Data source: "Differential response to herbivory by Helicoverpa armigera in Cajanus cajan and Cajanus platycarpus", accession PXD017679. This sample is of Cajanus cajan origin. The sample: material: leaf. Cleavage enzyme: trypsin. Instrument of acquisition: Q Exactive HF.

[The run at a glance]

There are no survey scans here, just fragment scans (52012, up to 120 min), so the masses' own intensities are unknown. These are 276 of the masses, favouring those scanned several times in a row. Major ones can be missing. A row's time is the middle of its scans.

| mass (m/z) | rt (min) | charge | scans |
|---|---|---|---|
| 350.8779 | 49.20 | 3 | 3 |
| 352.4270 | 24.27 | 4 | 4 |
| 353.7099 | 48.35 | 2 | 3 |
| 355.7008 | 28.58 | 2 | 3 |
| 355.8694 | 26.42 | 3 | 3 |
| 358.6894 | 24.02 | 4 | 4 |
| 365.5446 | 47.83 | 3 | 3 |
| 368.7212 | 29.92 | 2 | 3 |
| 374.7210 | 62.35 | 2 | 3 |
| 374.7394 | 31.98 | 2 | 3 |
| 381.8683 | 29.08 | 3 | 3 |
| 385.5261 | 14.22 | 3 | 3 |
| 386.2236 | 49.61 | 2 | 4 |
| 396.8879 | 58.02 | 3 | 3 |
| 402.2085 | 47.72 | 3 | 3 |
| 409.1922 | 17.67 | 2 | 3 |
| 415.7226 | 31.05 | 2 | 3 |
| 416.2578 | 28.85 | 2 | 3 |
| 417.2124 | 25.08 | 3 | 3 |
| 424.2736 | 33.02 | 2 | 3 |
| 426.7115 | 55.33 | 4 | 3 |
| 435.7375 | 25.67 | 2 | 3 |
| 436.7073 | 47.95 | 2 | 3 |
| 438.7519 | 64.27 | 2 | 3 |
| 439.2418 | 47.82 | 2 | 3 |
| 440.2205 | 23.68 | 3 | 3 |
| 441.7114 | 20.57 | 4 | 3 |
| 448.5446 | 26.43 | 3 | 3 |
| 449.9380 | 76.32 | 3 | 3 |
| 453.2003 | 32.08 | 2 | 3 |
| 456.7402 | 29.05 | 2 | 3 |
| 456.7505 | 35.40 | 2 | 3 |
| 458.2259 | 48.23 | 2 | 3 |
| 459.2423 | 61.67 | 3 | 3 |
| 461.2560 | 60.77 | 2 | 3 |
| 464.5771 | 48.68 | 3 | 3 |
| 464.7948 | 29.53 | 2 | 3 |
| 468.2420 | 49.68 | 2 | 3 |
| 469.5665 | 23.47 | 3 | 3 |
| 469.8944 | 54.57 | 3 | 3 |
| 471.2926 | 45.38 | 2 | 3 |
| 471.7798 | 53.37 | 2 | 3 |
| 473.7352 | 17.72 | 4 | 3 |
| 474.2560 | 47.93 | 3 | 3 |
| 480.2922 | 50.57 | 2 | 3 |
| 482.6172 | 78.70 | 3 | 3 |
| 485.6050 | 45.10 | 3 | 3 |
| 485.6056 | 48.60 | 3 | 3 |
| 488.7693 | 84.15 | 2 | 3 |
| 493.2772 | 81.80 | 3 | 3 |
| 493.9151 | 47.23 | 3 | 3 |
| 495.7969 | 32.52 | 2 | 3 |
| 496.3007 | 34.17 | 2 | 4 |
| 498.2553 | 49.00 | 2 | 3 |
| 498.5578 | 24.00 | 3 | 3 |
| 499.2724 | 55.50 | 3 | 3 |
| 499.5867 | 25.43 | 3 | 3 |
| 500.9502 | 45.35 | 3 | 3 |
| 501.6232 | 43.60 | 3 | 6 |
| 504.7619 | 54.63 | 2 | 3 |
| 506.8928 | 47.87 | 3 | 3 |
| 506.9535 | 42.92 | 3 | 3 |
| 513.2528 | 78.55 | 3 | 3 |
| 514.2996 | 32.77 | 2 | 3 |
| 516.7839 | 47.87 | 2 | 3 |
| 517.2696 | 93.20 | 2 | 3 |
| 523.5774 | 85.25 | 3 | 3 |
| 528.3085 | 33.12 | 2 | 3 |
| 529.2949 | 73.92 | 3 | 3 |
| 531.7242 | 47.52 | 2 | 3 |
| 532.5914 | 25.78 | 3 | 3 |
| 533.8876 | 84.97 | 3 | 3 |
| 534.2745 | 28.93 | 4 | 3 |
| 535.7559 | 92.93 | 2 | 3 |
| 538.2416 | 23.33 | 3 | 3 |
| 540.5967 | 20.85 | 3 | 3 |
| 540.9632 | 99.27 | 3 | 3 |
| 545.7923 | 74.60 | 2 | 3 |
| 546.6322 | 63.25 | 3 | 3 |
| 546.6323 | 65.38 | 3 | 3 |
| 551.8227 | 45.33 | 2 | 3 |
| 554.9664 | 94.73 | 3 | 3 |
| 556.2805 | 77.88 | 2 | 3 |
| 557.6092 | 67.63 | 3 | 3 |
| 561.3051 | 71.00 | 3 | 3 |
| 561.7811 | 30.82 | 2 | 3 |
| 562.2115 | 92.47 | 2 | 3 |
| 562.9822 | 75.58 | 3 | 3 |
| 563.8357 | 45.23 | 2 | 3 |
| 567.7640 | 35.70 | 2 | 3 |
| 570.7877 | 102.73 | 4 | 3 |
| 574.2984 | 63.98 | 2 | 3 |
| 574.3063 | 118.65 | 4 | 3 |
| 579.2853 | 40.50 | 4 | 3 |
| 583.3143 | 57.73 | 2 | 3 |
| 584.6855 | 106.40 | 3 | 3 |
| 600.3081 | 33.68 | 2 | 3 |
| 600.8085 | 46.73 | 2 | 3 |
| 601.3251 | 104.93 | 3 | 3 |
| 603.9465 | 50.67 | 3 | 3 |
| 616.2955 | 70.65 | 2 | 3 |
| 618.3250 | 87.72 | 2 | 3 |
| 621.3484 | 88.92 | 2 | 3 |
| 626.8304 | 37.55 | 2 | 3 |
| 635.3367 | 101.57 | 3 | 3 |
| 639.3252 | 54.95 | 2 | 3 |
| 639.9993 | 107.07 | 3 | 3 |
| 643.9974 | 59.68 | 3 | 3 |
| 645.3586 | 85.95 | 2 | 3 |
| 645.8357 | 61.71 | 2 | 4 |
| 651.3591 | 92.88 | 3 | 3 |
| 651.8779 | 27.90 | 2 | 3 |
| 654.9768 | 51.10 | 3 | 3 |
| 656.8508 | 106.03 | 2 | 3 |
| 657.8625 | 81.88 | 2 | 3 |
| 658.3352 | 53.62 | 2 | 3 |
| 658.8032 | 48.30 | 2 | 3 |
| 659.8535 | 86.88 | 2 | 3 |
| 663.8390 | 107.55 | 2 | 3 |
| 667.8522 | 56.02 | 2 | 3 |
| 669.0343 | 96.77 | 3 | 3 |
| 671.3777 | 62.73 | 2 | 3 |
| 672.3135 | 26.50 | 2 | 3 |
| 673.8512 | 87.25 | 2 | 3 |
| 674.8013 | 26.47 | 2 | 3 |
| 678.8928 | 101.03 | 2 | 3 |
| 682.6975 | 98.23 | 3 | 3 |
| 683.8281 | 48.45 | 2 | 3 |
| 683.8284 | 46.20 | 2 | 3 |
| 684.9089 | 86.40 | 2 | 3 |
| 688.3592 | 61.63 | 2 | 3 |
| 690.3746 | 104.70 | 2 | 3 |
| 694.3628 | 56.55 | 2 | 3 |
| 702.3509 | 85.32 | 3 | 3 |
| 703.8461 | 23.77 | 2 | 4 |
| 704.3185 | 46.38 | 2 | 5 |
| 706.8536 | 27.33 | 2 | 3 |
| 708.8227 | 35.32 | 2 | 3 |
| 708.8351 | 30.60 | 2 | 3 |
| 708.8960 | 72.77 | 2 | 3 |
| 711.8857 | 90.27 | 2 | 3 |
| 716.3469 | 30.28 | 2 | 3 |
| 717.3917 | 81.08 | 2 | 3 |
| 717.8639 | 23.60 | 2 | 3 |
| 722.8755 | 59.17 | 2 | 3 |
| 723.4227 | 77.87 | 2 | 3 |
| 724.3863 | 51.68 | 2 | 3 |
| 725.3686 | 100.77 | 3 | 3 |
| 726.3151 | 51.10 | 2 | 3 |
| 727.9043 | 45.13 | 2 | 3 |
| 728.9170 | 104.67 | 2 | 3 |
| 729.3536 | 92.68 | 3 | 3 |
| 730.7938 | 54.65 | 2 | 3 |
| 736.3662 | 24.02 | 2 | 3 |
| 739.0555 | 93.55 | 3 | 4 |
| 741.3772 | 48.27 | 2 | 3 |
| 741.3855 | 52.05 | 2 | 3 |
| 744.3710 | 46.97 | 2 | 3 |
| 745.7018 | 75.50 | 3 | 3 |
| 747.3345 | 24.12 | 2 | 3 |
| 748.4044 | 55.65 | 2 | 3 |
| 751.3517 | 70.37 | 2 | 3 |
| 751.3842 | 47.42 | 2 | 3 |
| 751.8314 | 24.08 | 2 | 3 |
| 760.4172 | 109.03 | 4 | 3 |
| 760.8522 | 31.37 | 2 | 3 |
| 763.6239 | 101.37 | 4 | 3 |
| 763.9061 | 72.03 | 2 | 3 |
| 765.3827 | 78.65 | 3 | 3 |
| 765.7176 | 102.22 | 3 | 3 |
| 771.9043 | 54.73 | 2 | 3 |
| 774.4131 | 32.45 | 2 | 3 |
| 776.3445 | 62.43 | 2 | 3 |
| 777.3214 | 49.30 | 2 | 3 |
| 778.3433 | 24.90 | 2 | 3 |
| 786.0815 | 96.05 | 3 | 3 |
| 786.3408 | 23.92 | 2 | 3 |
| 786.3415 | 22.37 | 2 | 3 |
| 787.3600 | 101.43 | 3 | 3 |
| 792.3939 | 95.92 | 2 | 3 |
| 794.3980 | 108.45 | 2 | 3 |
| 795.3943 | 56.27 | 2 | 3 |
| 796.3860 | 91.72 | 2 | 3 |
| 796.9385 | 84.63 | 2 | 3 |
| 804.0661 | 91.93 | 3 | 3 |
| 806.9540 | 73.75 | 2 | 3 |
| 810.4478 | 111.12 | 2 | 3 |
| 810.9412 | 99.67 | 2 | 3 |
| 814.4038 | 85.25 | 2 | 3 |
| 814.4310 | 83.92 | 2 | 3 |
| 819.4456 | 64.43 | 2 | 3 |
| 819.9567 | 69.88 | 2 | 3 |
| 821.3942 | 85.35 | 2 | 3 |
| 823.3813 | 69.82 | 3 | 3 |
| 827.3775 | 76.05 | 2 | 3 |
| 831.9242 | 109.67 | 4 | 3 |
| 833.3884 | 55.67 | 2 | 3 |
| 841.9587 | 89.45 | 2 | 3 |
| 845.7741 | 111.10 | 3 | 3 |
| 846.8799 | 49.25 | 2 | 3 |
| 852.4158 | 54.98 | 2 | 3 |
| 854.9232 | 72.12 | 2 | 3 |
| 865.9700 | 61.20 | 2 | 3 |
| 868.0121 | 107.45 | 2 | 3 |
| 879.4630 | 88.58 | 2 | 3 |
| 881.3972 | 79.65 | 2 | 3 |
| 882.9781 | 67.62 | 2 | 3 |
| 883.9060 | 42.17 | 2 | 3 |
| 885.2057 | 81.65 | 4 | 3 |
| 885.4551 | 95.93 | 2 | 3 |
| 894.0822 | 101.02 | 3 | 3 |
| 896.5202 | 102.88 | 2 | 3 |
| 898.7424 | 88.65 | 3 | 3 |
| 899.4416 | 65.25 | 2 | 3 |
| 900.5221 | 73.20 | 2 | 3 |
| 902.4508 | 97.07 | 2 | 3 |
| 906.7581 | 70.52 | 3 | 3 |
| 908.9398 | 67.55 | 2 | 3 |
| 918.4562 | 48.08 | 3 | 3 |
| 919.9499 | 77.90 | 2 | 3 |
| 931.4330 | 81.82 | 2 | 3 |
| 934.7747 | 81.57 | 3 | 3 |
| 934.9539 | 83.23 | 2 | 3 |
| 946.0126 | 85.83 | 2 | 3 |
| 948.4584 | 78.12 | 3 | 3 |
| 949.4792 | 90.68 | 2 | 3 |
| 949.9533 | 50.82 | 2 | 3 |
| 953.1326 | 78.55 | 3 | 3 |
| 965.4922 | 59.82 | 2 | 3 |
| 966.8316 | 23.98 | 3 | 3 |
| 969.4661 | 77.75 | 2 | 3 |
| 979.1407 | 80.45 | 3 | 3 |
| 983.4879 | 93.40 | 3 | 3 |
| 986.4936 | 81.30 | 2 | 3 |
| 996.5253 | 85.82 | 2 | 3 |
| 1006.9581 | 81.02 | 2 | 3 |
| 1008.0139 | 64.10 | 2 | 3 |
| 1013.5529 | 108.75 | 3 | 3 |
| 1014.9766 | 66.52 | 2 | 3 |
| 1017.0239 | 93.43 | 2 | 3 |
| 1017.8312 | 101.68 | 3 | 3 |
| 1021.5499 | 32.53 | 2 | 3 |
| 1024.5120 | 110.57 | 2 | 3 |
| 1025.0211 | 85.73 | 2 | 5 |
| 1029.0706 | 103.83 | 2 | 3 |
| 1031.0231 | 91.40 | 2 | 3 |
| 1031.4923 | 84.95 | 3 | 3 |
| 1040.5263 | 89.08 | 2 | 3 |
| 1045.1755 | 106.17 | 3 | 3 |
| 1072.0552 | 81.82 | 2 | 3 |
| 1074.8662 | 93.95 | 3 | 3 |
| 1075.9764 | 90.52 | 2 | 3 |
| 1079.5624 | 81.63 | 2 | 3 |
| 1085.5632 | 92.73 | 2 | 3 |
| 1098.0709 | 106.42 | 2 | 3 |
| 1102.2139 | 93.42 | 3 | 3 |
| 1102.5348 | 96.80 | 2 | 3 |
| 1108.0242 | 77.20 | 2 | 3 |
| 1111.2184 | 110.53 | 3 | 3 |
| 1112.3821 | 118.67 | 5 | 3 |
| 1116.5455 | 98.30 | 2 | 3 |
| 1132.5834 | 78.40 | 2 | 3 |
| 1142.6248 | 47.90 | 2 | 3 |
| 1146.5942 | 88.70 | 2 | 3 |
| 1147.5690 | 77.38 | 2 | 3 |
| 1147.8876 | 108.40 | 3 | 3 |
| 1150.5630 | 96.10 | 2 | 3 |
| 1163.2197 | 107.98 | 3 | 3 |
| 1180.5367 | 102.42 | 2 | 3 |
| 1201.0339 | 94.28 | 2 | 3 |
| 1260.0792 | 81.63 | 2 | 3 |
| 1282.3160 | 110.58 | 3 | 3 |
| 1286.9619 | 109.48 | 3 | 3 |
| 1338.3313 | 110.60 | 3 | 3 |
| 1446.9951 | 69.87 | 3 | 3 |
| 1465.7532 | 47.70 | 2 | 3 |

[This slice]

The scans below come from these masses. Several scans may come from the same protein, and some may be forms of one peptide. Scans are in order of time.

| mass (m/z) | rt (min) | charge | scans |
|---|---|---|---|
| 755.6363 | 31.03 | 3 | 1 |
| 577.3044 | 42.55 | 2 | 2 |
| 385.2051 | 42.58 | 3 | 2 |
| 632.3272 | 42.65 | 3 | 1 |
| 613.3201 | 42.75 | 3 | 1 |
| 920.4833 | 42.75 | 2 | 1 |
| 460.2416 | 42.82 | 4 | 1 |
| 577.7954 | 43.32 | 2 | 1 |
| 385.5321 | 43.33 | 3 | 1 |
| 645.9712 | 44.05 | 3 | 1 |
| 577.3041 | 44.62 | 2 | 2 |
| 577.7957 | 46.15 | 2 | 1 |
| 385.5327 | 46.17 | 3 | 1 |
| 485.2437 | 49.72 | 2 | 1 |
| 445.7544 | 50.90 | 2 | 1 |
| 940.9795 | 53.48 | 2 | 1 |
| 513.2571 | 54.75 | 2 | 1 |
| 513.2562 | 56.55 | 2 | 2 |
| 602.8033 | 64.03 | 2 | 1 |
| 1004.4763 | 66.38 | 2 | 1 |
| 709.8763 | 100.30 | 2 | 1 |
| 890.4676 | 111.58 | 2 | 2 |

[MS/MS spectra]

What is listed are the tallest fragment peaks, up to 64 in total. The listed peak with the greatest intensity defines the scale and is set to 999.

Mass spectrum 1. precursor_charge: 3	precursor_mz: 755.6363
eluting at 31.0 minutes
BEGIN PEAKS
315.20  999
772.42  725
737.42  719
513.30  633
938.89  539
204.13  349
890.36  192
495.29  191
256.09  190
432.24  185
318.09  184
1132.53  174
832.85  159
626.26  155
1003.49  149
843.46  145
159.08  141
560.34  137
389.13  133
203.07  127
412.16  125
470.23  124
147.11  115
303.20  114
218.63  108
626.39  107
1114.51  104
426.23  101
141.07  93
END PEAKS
ID: no peptide assigned

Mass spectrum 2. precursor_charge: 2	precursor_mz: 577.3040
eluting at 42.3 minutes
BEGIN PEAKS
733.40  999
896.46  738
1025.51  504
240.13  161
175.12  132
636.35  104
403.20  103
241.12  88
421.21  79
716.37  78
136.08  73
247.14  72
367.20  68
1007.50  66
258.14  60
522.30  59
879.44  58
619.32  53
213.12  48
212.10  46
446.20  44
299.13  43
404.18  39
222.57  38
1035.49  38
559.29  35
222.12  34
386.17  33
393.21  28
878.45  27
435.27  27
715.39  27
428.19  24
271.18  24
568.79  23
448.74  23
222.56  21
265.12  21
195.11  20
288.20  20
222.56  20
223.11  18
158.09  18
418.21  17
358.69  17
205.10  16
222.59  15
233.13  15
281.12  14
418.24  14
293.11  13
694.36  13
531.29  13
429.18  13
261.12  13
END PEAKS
ID: KEYPNSFIR
Probability: 99%
Peak assignments: imm. Y 136.08 | y1-NH3 158.09 | y1 175.12 | int PN 212.10 | int YP-CO 233.13 | b2-H2O 240.13 | b2-NH3 241.12 | b2 258.14 | int YP 261.12 | int EY-CO 265.12 | y2-NH3 271.18 | int PNS-H2O 281.12 | y2 288.20 | int EY 293.11 | int PNS 299.13 | y6-NH3^2 358.69 | y6^2 367.20 | a3 393.21 | b3-H2O 403.20 | b3-NH3 404.18 | y3-NH3 418.24 | b3 421.21 | y3 435.27 | int PNSF 446.20 | y7^2 448.74 | y4 522.30 | int PNSFI 559.29 | parent-NH3^2 568.79 | y5-NH3 619.32 | y5 636.35 | y6-H2O 715.39 | y6-NH3 716.37 | y6 733.40 | y7-H2O 878.45 | y7-NH3 879.44 | y7 896.46 | y8-H2O 1007.50 | y8 1025.51

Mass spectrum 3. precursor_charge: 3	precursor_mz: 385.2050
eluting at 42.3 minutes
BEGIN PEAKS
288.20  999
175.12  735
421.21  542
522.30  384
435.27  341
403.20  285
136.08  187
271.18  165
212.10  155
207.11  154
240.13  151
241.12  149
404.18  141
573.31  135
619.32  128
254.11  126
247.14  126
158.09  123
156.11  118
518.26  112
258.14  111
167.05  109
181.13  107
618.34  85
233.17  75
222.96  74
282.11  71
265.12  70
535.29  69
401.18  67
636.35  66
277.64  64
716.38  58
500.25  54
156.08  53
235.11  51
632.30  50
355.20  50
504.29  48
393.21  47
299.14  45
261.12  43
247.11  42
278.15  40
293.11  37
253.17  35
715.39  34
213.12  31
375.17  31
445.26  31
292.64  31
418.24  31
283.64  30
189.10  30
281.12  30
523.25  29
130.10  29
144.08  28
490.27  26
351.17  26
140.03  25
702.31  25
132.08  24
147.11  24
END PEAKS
Same neutral mass as scan 2, in a different charge state and at about the same time. Shared peaks include scan 2's b2, b3, y1, y2, y3, y4 and y5.
ID: KEYPNSFIR
Probability: 99%
Peak assignments: imm. Y 136.08 | y1-NH3 158.09 | y1 175.12 | int SF-CO 207.11 | int PN 212.10 | int SF 235.11 | b2-H2O 240.13 | b2-NH3 241.12 | b2 258.14 | int YP 261.12 | int EY-CO 265.12 | y2-NH3 271.18 | int PNS-H2O 281.12 | y2 288.20 | int EY 293.11 | int PNS 299.14 | b6-H2O^2 351.17 | int YPN 375.17 | a3 393.21 | b3-H2O 403.20 | b3-NH3 404.18 | y3-NH3 418.24 | b3 421.21 | y3 435.27 | a4 490.27 | b4-H2O 500.25 | y4-H2O 504.29 | b4 518.26 | y4 522.30 | y5-H2O 618.34 | y5-NH3 619.32 | b5 632.30 | y5 636.35 | b6-NH3 702.31 | y6-H2O 715.39 | y6-NH3 716.38

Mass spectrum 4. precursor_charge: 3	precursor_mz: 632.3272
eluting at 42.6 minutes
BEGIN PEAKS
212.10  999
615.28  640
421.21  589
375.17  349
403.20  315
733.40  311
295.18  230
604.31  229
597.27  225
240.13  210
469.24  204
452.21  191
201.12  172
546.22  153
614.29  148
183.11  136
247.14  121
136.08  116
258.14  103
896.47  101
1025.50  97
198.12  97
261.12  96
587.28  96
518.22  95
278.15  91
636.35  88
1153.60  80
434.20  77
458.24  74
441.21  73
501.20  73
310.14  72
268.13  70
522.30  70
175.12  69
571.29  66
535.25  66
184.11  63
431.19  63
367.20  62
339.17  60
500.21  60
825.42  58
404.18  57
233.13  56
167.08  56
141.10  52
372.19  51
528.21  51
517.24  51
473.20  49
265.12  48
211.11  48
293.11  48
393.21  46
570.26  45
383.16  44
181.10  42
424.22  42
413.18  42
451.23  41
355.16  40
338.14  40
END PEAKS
Against scan 2, the neutral mass is about 741.37 Da heavier. Shared peaks include scan 2's y1, y4, y5, y6, y6^2, y7 and y8.
ID: EVQEAK[Carbamidomethyl]KEYPNSFIR
Probability: 60%
Alternatives: EVQE[Carbamidomethyl]AKKEYPNSFIR, probability 5%
Peak assignments (best match): imm. Y 136.08 | y1 175.12 | a2 201.12 | b2-H2O 211.11 | b3-H2O 339.17 | y6^2 367.20 | y4 522.30 | y5 636.35 | y6 733.40 | y13-NH3^2 825.42 | y7 896.47 | y8 1025.50 | y9 1153.60

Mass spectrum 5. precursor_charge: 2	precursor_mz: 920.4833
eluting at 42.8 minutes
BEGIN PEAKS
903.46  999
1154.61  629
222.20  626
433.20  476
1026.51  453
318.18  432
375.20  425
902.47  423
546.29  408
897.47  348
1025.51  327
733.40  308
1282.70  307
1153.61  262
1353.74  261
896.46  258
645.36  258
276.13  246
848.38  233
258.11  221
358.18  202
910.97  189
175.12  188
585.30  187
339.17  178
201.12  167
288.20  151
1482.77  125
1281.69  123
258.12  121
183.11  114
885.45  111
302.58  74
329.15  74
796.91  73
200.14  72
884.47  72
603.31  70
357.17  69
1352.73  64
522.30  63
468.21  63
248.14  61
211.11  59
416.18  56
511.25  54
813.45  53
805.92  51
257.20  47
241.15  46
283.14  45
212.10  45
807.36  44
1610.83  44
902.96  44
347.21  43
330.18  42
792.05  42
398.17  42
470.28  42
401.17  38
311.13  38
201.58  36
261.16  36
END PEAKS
ID: EVQEAKKEYPNSFIR via the M+2 peak
Probability: 99%
Peak assignments: y1 175.12 | a2 201.12 | b2-H2O 211.11 | y2 288.20 | int QEA-H2O 311.13 | int QEA 329.15 | b3-H2O 339.17 | b3 357.17 | b4-H2O 468.21 | y4 522.30 | y6 733.40 | y13-NH3^2 796.91 | b7 813.45 | y7 896.46 | y7 isotope 897.47 | parent-NH3^2 910.97 | y8 1025.51 | y8 isotope 1026.51 | y9 1153.61 | y9 isotope 1154.61 | y10 1281.69 | y10 isotope 1282.70 | y11 1352.73 | y11 isotope 1353.74

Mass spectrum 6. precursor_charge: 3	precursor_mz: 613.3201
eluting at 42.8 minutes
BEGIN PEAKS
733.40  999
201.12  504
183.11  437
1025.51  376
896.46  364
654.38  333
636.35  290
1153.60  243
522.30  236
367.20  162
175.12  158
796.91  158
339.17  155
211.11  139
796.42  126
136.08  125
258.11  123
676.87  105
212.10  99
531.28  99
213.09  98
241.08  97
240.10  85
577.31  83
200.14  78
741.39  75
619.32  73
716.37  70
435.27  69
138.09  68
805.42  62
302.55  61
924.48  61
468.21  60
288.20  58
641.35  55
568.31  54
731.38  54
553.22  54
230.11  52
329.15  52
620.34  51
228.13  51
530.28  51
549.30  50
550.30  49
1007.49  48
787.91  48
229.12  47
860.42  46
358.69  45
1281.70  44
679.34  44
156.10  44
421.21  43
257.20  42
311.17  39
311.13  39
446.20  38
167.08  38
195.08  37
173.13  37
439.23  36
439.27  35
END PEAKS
Compared with scan 2, this peptide measures about 684.35 Da heavier. The peaks in common include that scan's y2, y3, y4, y5, y6, y6^2, y7 and y8.
ID: EVQEAKKEYPNSFIR
Probability: 99%
Peak assignments: imm. Y 136.08 | y1 175.12 | int AK 200.14 | a2 201.12 | b2-H2O 211.11 | int PN 212.10 | int VQ 228.13 | b2 229.12 | int QE-CO 230.11 | int QE-H2O 240.10 | int KK 257.20 | int QE 258.11 | y2 288.20 | int QEA-H2O 311.13 | int QEA 329.15 | b3-H2O 339.17 | y6-NH3^2 358.69 | y6^2 367.20 | int KEY 421.21 | y3 435.27 | int PNSF 446.20 | b4-H2O 468.21 | y4 522.30 | int KKEY 549.30 | y9^2 577.31 | y5-NH3 619.32 | y5 636.35 | y10^2 641.35 | y11^2 676.87 | y6-NH3 716.37 | y6 733.40 | y12^2 741.39 | b7-NH3 796.42 | y13-NH3^2 796.91 | y13^2 805.42 | y7 896.46 | b8-H2O 924.48 | y8-H2O 1007.49 | y8 1025.51 | y9 1153.60 | y10 1281.70

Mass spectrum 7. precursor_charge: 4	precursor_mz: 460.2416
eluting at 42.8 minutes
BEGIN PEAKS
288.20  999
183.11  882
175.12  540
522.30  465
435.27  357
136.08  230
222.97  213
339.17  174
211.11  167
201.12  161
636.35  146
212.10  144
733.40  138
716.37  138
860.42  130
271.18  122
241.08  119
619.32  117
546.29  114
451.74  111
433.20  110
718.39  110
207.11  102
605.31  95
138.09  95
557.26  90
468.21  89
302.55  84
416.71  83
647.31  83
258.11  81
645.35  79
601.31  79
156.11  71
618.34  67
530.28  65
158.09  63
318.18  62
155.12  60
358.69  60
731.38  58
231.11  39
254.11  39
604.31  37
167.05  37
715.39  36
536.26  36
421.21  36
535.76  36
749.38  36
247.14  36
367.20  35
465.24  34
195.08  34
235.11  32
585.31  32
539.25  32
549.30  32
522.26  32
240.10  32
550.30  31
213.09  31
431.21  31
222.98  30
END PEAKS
Same neutral mass as scan 6, at another charge and at about the same time. Shared peaks include that scan's y1, y2, y3, y4, y5, y6 and y6^2.
ID: EVQEAKKEYPNSFIR
Probability: 98%
Peak assignments: imm. Y 136.08 | y1-NH3 158.09 | y1 175.12 | a2 201.12 | int SF-CO 207.11 | b2-H2O 211.11 | int PN 212.10 | int SF 235.11 | int QE-H2O 240.10 | int QE 258.11 | y2-NH3 271.18 | y2 288.20 | b3-H2O 339.17 | y6-NH3^2 358.69 | y6^2 367.20 | int KEY 421.21 | y3 435.27 | b4-H2O 468.21 | y4 522.30 | b5-H2O 539.25 | int KKEY 549.30 | y5-H2O 618.34 | y5-NH3 619.32 | y5 636.35 | y6-H2O 715.39 | y6-NH3 716.37 | y6 733.40
Apparently also in the isolation window: QFVIDGNK/2 at m/z 460.75, with y3 318.18 | y4 433.20 | y5 546.29 | y6 645.35

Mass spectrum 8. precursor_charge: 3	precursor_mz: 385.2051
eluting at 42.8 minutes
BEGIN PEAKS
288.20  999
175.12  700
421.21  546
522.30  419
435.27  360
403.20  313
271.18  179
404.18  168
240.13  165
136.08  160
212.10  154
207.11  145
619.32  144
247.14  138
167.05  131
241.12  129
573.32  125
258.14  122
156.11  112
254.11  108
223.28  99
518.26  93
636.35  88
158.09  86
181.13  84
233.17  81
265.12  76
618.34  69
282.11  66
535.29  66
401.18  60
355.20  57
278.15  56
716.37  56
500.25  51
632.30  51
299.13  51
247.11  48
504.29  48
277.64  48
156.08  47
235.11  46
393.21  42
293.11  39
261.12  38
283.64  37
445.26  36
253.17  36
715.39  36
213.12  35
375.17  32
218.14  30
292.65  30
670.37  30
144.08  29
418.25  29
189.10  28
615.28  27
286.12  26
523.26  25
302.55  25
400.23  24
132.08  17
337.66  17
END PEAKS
Same neutral mass as scan 2, at another charge. Recurring here: scan 2's b2, b3, y1, y2, y3, y4 and y5.
ID: KEYPNSFIR
Probability: 99%
Peak assignments: imm. Y 136.08 | y1-NH3 158.09 | y1 175.12 | int SF-CO 207.11 | int PN 212.10 | y3^2 218.14 | int SF 235.11 | b2-H2O 240.13 | b2-NH3 241.12 | b2 258.14 | int YP 261.12 | int EY-CO 265.12 | y2-NH3 271.18 | y2 288.20 | int EY 293.11 | int PNS 299.13 | int YPN 375.17 | a3 393.21 | b3-H2O 403.20 | b3-NH3 404.18 | y3-NH3 418.25 | b3 421.21 | y3 435.27 | b4-H2O 500.25 | y4-H2O 504.29 | b4 518.26 | y4 522.30 | b5-NH3 615.28 | y5-H2O 618.34 | y5-NH3 619.32 | b5 632.30 | y5 636.35 | y6-H2O 715.39 | y6-NH3 716.37

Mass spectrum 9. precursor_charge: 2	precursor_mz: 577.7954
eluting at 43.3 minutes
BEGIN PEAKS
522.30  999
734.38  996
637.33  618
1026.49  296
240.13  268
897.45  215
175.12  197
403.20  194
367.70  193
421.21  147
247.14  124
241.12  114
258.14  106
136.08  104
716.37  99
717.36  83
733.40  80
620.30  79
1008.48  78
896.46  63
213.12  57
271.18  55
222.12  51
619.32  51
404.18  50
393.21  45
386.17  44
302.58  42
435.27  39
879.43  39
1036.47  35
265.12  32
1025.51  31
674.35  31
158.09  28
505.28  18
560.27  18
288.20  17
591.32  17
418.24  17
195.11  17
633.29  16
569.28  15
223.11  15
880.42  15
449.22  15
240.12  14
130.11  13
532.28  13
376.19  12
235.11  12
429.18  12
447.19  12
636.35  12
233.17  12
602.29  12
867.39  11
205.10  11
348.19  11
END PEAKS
Against scan 8, the neutral mass is about 0.98 Da heavier. Recurring here: that scan's b2, b3, y1, y2, y3 and y4. Shifted by that mass: that scan's b5 to 633.29, y5 to 637.33.
ID: KEYPN[Deamidated]SFIR
Probability: 98%
Peak assignments: imm. Y 136.08 | y1-NH3 158.09 | y1 175.12 | int SF 235.11 | b2-H2O 240.13 | b2-NH3 241.12 | b2 258.14 | y2-NH3 271.18 | y2 288.20 | int SFI 348.19 | y6^2 367.70 | a3 393.21 | b3-H2O 403.20 | b3-NH3 404.18 | y3-NH3 418.24 | b3 421.21 | y3 435.27 | int PN[Deamidated]SF 447.19 | y7^2 449.22 | y4-NH3 505.28 | y4 522.30 | int PN[Deamidated]SFI 560.27 | parent-NH3^2 569.28 | y5-H2O 619.32 | y5-NH3 620.30 | b5 633.29 | y5 637.33 | y6-H2O 716.37 | y6-NH3 717.36 | y6 734.38 | b7 867.39 | y7-H2O 879.43 | y7-NH3 880.42 | y7 897.45 | y8-H2O 1008.48 | y8 1026.49

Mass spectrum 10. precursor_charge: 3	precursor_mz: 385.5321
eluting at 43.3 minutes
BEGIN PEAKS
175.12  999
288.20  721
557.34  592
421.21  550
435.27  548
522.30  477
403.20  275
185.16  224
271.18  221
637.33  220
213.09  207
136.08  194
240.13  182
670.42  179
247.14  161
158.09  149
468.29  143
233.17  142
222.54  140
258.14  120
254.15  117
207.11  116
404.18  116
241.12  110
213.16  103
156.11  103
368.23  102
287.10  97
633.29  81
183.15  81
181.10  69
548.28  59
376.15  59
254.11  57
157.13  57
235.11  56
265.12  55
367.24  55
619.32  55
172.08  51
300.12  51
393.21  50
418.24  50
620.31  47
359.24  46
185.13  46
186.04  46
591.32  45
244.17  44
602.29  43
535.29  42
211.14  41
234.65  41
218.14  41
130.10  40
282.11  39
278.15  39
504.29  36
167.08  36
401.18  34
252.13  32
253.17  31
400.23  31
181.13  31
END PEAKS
The same neutral mass as scan 9, at another charge and at about the same time. The peaks in common include scan 9's b2, b3, b5, y1, y2, y3, y4 and y5.
ID: KEYPN[Deamidated]SFIR
Probability: 99%
Peak assignments: imm. Y 136.08 | y1-NH3 158.09 | y1 175.12 | int SF-CO 207.11 | int PN[Deamidated] 213.09 | y3^2 218.14 | int SF 235.11 | b2-H2O 240.13 | b2-NH3 241.12 | b2 258.14 | y2-NH3 271.18 | int PN[Deamidated]S-H2O 282.11 | y2 288.20 | int PN[Deamidated]S 300.12 | int YPN[Deamidated] 376.15 | a3 393.21 | b3-H2O 403.20 | b3-NH3 404.18 | y3-NH3 418.24 | b3 421.21 | y3 435.27 | y4-H2O 504.29 | y4 522.30 | y5-H2O 619.32 | y5-NH3 620.31 | b5 633.29 | y5 637.33

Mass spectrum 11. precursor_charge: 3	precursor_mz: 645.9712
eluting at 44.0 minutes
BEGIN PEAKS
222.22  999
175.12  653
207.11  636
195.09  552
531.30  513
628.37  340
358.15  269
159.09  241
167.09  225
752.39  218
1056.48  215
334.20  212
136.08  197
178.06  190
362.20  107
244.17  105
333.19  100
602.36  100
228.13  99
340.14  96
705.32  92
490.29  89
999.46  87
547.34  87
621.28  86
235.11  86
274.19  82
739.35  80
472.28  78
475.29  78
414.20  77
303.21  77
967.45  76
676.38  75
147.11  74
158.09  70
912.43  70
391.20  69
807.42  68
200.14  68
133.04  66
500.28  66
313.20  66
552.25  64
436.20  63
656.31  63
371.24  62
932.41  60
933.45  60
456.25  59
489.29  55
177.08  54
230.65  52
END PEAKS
ID: no reliable match

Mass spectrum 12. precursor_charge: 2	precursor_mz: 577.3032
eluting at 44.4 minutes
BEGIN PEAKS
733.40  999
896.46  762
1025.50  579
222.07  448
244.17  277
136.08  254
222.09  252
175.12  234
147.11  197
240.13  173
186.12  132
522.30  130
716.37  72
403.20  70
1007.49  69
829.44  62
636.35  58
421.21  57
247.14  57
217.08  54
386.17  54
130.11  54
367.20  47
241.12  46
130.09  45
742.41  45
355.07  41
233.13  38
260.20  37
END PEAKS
The same neutral mass as scan 3, at another charge, but 2 min later. The peaks in common include scan 3's b3, y1, y4 and y5.
ID: KEYPNSFIR
Probability: 99%
Peak assignments: imm. Y 136.08 | y1 175.12 | b2-H2O 240.13 | b2-NH3 241.12 | y6^2 367.20 | b3-H2O 403.20 | b3 421.21 | y4 522.30 | y5 636.35 | y6-NH3 716.37 | y6 733.40 | y7 896.46 | y8-H2O 1007.49 | y8 1025.50

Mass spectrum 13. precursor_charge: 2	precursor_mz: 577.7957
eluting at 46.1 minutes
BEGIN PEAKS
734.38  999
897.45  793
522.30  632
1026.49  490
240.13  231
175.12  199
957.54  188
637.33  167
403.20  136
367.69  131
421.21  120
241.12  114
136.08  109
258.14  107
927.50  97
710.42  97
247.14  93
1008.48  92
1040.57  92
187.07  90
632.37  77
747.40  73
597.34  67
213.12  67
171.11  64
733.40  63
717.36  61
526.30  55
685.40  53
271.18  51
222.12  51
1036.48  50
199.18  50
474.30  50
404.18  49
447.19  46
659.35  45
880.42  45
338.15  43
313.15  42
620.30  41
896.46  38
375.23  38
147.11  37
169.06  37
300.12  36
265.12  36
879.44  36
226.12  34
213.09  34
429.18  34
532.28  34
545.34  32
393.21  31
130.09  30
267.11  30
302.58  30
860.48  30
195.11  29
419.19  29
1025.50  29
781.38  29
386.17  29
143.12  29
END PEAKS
The same precursor as scan 9, but 3 min later. The peaks in common include that scan's b3, y1, y4, y5, y6, y6^2, y7 and y8.
ID: KEYPN[Deamidated]SFIR
Probability: 98%
Peak assignments: imm. Y 136.08 | y1 175.12 | int PN[Deamidated] 213.09 | b2-H2O 240.13 | b2-NH3 241.12 | b2 258.14 | y2-NH3 271.18 | int PN[Deamidated]S 300.12 | y6^2 367.69 | a3 393.21 | b3-H2O 403.20 | b3-NH3 404.18 | b3 421.21 | int PN[Deamidated]SF 447.19 | y4 522.30 | y5-NH3 620.30 | y5 637.33 | y6-NH3 717.36 | y6 734.38 | y7-H2O 879.44 | y7-NH3 880.42 | y7 897.45 | y8-H2O 1008.48 | y8 1026.49

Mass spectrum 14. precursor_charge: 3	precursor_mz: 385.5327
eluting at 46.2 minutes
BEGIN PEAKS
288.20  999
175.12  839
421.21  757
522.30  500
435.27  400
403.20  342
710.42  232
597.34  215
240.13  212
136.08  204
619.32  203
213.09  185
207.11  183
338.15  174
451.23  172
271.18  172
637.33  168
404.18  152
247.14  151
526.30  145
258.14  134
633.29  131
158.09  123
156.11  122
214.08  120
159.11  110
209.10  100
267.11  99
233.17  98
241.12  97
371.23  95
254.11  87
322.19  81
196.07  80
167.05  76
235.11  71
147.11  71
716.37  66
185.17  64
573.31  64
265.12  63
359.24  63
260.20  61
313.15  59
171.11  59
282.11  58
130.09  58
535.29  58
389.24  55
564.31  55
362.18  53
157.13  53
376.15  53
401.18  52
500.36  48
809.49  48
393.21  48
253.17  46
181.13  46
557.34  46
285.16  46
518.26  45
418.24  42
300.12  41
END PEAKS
Same neutral mass as scan 9, in a different charge state, but 3 min later. Shared peaks include scan 9's b2, b3, b5, y1, y2, y3, y4 and y5.
ID: KEYPN[Deamidated]SFIR
Probability: 99%
Peak assignments: imm. Y 136.08 | y1-NH3 158.09 | y1 175.12 | int SF-CO 207.11 | int PN[Deamidated] 213.09 | int SF 235.11 | b2-H2O 240.13 | b2-NH3 241.12 | b2 258.14 | y2-NH3 271.18 | int PN[Deamidated]S-H2O 282.11 | y2 288.20 | int PN[Deamidated]S 300.12 | int YPN[Deamidated] 376.15 | a3 393.21 | b3-H2O 403.20 | b3-NH3 404.18 | y3-NH3 418.24 | b3 421.21 | y3 435.27 | b4 518.26 | y4 522.30 | y5-H2O 619.32 | b5 633.29 | y5 637.33 | y6-H2O 716.37

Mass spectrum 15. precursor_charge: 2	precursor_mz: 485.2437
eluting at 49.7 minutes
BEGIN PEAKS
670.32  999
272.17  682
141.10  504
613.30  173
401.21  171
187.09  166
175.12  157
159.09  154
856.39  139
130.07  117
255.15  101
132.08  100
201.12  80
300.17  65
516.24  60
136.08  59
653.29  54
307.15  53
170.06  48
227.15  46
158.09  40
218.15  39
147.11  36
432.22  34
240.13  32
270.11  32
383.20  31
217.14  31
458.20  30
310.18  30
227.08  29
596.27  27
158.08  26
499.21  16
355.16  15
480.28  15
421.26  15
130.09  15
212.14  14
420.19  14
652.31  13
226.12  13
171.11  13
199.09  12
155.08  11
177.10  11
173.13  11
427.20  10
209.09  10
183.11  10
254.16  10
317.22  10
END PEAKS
ID: LWGPDEPR
Probability: 99%
Peak assignments: int GP 155.08 | y1-NH3 158.09 | imm. W 159.09 | y1 175.12 | y2-H2O 254.16 | y2-NH3 255.15 | int GPD 270.11 | y2 272.17 | b2 300.17 | y5^2 307.15 | y3-H2O 383.20 | y3 401.21 | y7-NH3^2 420.19 | y4-NH3 499.21 | y4 516.24 | y5 613.30 | y6-H2O 652.31 | y6-NH3 653.29 | y6 670.32 | y7 856.39

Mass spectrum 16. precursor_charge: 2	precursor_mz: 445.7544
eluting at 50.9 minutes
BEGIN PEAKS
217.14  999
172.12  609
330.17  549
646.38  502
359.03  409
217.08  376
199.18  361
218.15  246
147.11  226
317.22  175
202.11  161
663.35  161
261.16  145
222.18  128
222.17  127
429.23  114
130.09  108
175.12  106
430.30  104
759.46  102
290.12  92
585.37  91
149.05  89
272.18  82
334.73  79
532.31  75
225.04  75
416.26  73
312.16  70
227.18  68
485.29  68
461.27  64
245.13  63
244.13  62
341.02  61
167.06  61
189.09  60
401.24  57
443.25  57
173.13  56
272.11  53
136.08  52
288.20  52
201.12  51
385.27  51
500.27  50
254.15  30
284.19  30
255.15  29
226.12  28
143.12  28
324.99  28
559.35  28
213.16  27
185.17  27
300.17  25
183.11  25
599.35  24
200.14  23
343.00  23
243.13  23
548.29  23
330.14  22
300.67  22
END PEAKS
ID: MISELVAK
Probability: 99%
Peak assignments: y1-NH3 130.09 | y1 147.11 | y2-H2O 200.14 | y2-NH3 201.12 | a2 217.14 | y2 218.15 | b2 245.13 | int ISE-H2O 312.16 | y3 317.22 | int ISE 330.17 | int SELV 429.23 | y4 430.30 | int ISEL 443.25 | y5 559.35 | y6 646.38 | y7 759.46

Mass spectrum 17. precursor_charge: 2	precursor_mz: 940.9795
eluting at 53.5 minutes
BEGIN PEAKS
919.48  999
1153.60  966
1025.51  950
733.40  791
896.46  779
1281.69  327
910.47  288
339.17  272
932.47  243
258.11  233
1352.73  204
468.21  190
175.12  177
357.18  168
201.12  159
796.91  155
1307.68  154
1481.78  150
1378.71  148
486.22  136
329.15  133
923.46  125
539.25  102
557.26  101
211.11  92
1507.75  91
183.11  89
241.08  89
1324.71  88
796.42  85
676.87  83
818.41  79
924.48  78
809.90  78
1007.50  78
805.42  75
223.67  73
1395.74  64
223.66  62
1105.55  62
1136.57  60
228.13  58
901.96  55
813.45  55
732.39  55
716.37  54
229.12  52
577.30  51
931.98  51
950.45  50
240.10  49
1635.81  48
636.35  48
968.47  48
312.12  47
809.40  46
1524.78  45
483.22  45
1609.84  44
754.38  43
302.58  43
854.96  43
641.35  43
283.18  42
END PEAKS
Relative to scan 6, the neutral mass is about 43.01 Da heavier. The peaks in common include scan 6's b2, y1, y5, y6, y7, y8, y9 and y9^2. Moved by the same mass: that scan's y10 to 1324.71.
ID: EVQEAK[Carbamyl]KEYPNSFIR
Probability: 90%
Peak assignments: y1 175.12 | a2 201.12 | b2-H2O 211.11 | int VQ 228.13 | b2 229.12 | int QE-H2O 240.10 | int QE 258.11 | int QEA 329.15 | b3-H2O 339.17 | b3 357.18 | b4-H2O 468.21 | b4 486.22 | b5-H2O 539.25 | b5 557.26 | y9^2 577.30 | y5 636.35 | y6-NH3 716.37 | y6 733.40 | y12-NH3^2 754.38 | y13-NH3^2 818.41 | y7 896.46 | parent-H2O^2 931.98 | parent-NH3^2 932.47 | b8-NH3 968.47 | y8-H2O 1007.50 | y8 1025.51 | y9-NH3 1136.57 | y9 1153.60 | y10-NH3 1307.68 | y10 1324.71 | y11-NH3 1378.71 | y11 1395.74 | y12-NH3 1507.75 | y12 1524.78 | y13-NH3 1635.81

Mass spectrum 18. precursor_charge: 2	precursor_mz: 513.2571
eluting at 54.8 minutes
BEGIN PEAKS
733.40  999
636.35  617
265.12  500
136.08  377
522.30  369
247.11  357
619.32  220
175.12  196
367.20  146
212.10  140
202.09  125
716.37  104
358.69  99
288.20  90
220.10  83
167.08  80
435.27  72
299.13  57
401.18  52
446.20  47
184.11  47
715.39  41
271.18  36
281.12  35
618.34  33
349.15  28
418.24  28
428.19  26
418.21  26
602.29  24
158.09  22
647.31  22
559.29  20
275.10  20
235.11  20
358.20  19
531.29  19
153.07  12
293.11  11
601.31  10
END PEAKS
Against scan 12, the neutral mass is about 128.09 Da lighter. Shared peaks include that scan's y1, y4, y5, y6 and y6^2. Moved by the same mass: scan 12's b3 to 293.11 (b2 here).
ID: EYPNSFIR
Probability: 99%
Peak assignments: imm. Y 136.08 | y1-NH3 158.09 | y1 175.12 | int PN-CO 184.11 | int PN 212.10 | int SF 235.11 | a2 265.12 | y2-NH3 271.18 | b2-H2O 275.10 | int PNS-H2O 281.12 | y2 288.20 | b2 293.11 | int PNS 299.13 | int NSF 349.15 | y6-H2O^2 358.20 | y6-NH3^2 358.69 | y6^2 367.20 | y3-NH3 418.24 | y3 435.27 | int PNSF 446.20 | y4 522.30 | int PNSFI 559.29 | y5-H2O 618.34 | y5-NH3 619.32 | y5 636.35 | y6-H2O 715.39 | y6-NH3 716.37 | y6 733.40

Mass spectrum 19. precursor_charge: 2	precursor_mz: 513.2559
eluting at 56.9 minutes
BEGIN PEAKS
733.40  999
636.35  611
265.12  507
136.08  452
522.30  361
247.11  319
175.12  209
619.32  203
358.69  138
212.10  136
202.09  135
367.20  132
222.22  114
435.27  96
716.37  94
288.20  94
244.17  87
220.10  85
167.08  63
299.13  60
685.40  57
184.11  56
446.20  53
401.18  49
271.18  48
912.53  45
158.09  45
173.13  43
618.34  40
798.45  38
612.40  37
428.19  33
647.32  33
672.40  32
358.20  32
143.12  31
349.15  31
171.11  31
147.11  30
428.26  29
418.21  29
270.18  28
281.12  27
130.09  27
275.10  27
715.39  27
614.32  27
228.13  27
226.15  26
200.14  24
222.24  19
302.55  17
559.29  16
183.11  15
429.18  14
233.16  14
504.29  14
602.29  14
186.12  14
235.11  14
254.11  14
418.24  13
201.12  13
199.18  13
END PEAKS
Same precursor as scan 18, but 2 min later. Recurring here: scan 18's y1, y2, y3, y4, y5, y6 and y6^2.
ID: EYPNSFIR
Probability: 99%
Peak assignments: imm. Y 136.08 | y1-NH3 158.09 | y1 175.12 | int PN-CO 184.11 | int PN 212.10 | int SF 235.11 | a2 265.12 | y2-NH3 271.18 | b2-H2O 275.10 | int PNS-H2O 281.12 | y2 288.20 | int PNS 299.13 | int NSF 349.15 | y6-H2O^2 358.20 | y6-NH3^2 358.69 | y6^2 367.20 | y3-NH3 418.24 | y3 435.27 | int PNSF 446.20 | y4-H2O 504.29 | y4 522.30 | int PNSFI 559.29 | y5-H2O 618.34 | y5-NH3 619.32 | y5 636.35 | y6-H2O 715.39 | y6-NH3 716.37 | y6 733.40

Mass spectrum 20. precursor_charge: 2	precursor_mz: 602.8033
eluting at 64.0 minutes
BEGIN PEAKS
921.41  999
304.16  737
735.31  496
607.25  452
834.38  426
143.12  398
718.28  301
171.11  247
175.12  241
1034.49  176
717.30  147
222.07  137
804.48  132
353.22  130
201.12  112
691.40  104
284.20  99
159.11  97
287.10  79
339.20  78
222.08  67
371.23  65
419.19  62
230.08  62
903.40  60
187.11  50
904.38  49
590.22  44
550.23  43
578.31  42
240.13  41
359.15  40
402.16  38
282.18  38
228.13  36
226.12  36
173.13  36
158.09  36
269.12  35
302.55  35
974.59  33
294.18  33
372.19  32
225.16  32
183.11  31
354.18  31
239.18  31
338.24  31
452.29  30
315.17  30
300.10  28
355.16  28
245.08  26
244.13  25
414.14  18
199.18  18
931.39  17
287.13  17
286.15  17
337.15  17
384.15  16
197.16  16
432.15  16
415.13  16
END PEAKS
ID: GLLSVQGMDER
Probability: 99%
Peak assignments: a2 143.12 | y1-NH3 158.09 | int SV-CO 159.11 | b2 171.11 | int LS-CO 173.13 | y1 175.12 | int LS-H2O 183.11 | int SV 187.11 | int LS 201.12 | int VQ 228.13 | int DE 245.08 | b3 284.20 | y2-H2O 286.15 | y2-NH3 287.13 | y2 304.16 | int SVQ 315.17 | b4-H2O 353.22 | y6-H2O^2 359.15 | b4 371.23 | int SVQG 372.19 | y3-NH3 402.16 | y3 419.19 | int QGMD 432.15 | b5-H2O 452.29 | y4 550.23 | y5-NH3 590.22 | y5 607.25 | y6-H2O 717.30 | y6-NH3 718.28 | y6 735.31 | y7 834.38 | y8-H2O 903.40 | y8-NH3 904.38 | y8 921.41 | y9 1034.49

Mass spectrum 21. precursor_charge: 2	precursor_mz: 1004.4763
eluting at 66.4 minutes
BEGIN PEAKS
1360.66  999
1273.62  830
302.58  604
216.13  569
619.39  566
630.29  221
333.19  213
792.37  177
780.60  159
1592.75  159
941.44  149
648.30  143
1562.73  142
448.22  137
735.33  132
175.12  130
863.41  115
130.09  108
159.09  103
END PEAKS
ID: no confident match

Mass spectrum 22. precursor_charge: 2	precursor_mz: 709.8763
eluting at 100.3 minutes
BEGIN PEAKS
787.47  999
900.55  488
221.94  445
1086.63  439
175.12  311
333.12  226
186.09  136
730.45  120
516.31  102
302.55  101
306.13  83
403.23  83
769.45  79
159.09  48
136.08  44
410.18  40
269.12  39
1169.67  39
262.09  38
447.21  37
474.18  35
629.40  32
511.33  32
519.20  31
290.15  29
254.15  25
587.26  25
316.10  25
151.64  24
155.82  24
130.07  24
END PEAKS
ID: ANM[Oxidation]WLGTLLLDR
Probability: 99%
Peak assignments: imm. W 159.09 | y1 175.12 | b2 186.09 | int NM[Oxidation] 262.09 | b3-CH4SO 269.12 | y2 290.15 | b3-NH3 316.10 | b3 333.12 | y3 403.23 | int M[Oxidation]WL 447.21 | y4 516.31 | b4 519.20 | y5 629.40 | y6 730.45 | y7-H2O 769.45 | y7 787.47 | y8 900.55 | y9 1086.63 | y10-CH4SO 1169.67

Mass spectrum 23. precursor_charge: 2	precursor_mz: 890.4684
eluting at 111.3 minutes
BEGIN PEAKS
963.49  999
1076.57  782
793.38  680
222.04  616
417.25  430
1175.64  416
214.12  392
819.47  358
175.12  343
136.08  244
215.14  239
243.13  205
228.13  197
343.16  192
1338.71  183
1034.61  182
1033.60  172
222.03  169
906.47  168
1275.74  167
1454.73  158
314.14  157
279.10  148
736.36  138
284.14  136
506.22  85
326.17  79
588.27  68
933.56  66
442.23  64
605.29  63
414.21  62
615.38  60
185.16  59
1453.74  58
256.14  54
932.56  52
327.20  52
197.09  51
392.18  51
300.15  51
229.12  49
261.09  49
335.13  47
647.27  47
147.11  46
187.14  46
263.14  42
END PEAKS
ID: VNLDYVLGIGGFDLER
Probability: 99%
Peak assignments: imm. Y 136.08 | y1 175.12 | b2-NH3 197.09 | b2 214.12 | int LE-CO 215.14 | int NL 228.13 | int LD 229.12 | int LE 243.13 | int YV 263.14 | int DY 279.10 | b3 327.20 | int NLD 343.16 | int LDY 392.18 | y3 417.25 | b4 442.23 | int NLDY 506.22 | b5-NH3 588.27 | b5 605.29 | y6 736.36 | y7 793.38 | y8 906.47 | y9 963.49 | y10 1076.57 | y11 1175.64 | y12 1338.71 | y13 1453.74

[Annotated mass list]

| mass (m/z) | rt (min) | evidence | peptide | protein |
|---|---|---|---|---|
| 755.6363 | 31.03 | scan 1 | unknown | - |
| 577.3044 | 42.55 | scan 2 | KEYPNSFIR | RBCS |
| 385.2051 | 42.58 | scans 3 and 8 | KEYPNSFIR | RBCS |
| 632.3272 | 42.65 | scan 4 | EVQEAK[Carbamidomethyl]KEYPNSFIR (uncertain) | RBCS, if the peptide is right |
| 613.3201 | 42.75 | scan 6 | EVQEAKKEYPNSFIR | RBCS |
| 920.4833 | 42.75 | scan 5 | EVQEAKKEYPNSFIR via the M+2 peak | RBCS |
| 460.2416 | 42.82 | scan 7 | EVQEAKKEYPNSFIR | RBCS |
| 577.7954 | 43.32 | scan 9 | KEYPN[Deamidated]SFIR | RBCS |
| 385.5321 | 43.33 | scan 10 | KEYPN[Deamidated]SFIR | RBCS |
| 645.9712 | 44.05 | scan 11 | unknown | - |
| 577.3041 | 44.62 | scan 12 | KEYPNSFIR | RBCS |
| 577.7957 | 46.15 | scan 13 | KEYPN[Deamidated]SFIR | RBCS |
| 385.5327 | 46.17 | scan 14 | KEYPN[Deamidated]SFIR | RBCS |
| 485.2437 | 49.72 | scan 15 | LWGPDEPR | COBW domain-containing protein 1 (A0A151U838) |
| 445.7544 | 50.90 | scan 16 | MISELVAK | COBW domain-containing protein 1 (A0A151U838) |
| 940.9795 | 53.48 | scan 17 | EVQEAK[Carbamyl]KEYPNSFIR | RBCS |
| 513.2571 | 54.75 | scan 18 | EYPNSFIR | RBCS |
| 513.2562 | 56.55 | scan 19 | EYPNSFIR | RBCS |
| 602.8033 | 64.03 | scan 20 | GLLSVQGMDER | COBW domain-containing protein 1 (A0A151U838) |
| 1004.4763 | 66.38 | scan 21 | unknown | - |
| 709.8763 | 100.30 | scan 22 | ANM[Oxidation]WLGTLLLDR | COBW domain-containing protein 1 (A0A151U838) |
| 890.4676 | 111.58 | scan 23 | VNLDYVLGIGGFDLER | COBW domain-containing protein 1 (A0A151U838) |

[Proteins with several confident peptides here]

- Scans 2, 3, 5, 6, 7, 8, 9, 10, 12, 13, 14, 17, 18 and 19: 3 peptides of Ribulose bisphosphate carboxylase small subunit, chloroplastic (RBCS, A0A151T097). These scans cover residues 141-155 of its 178 residues. Scan 4 may belong here too.
- Scans 15, 16, 20, 22 and 23: 5 peptides of COBW domain-containing protein 1 (KK1_008156, A0A151U838). These scans cover residues 164-171, 283-298, 374-385, 394-404 and 421-428 of its 453 residues.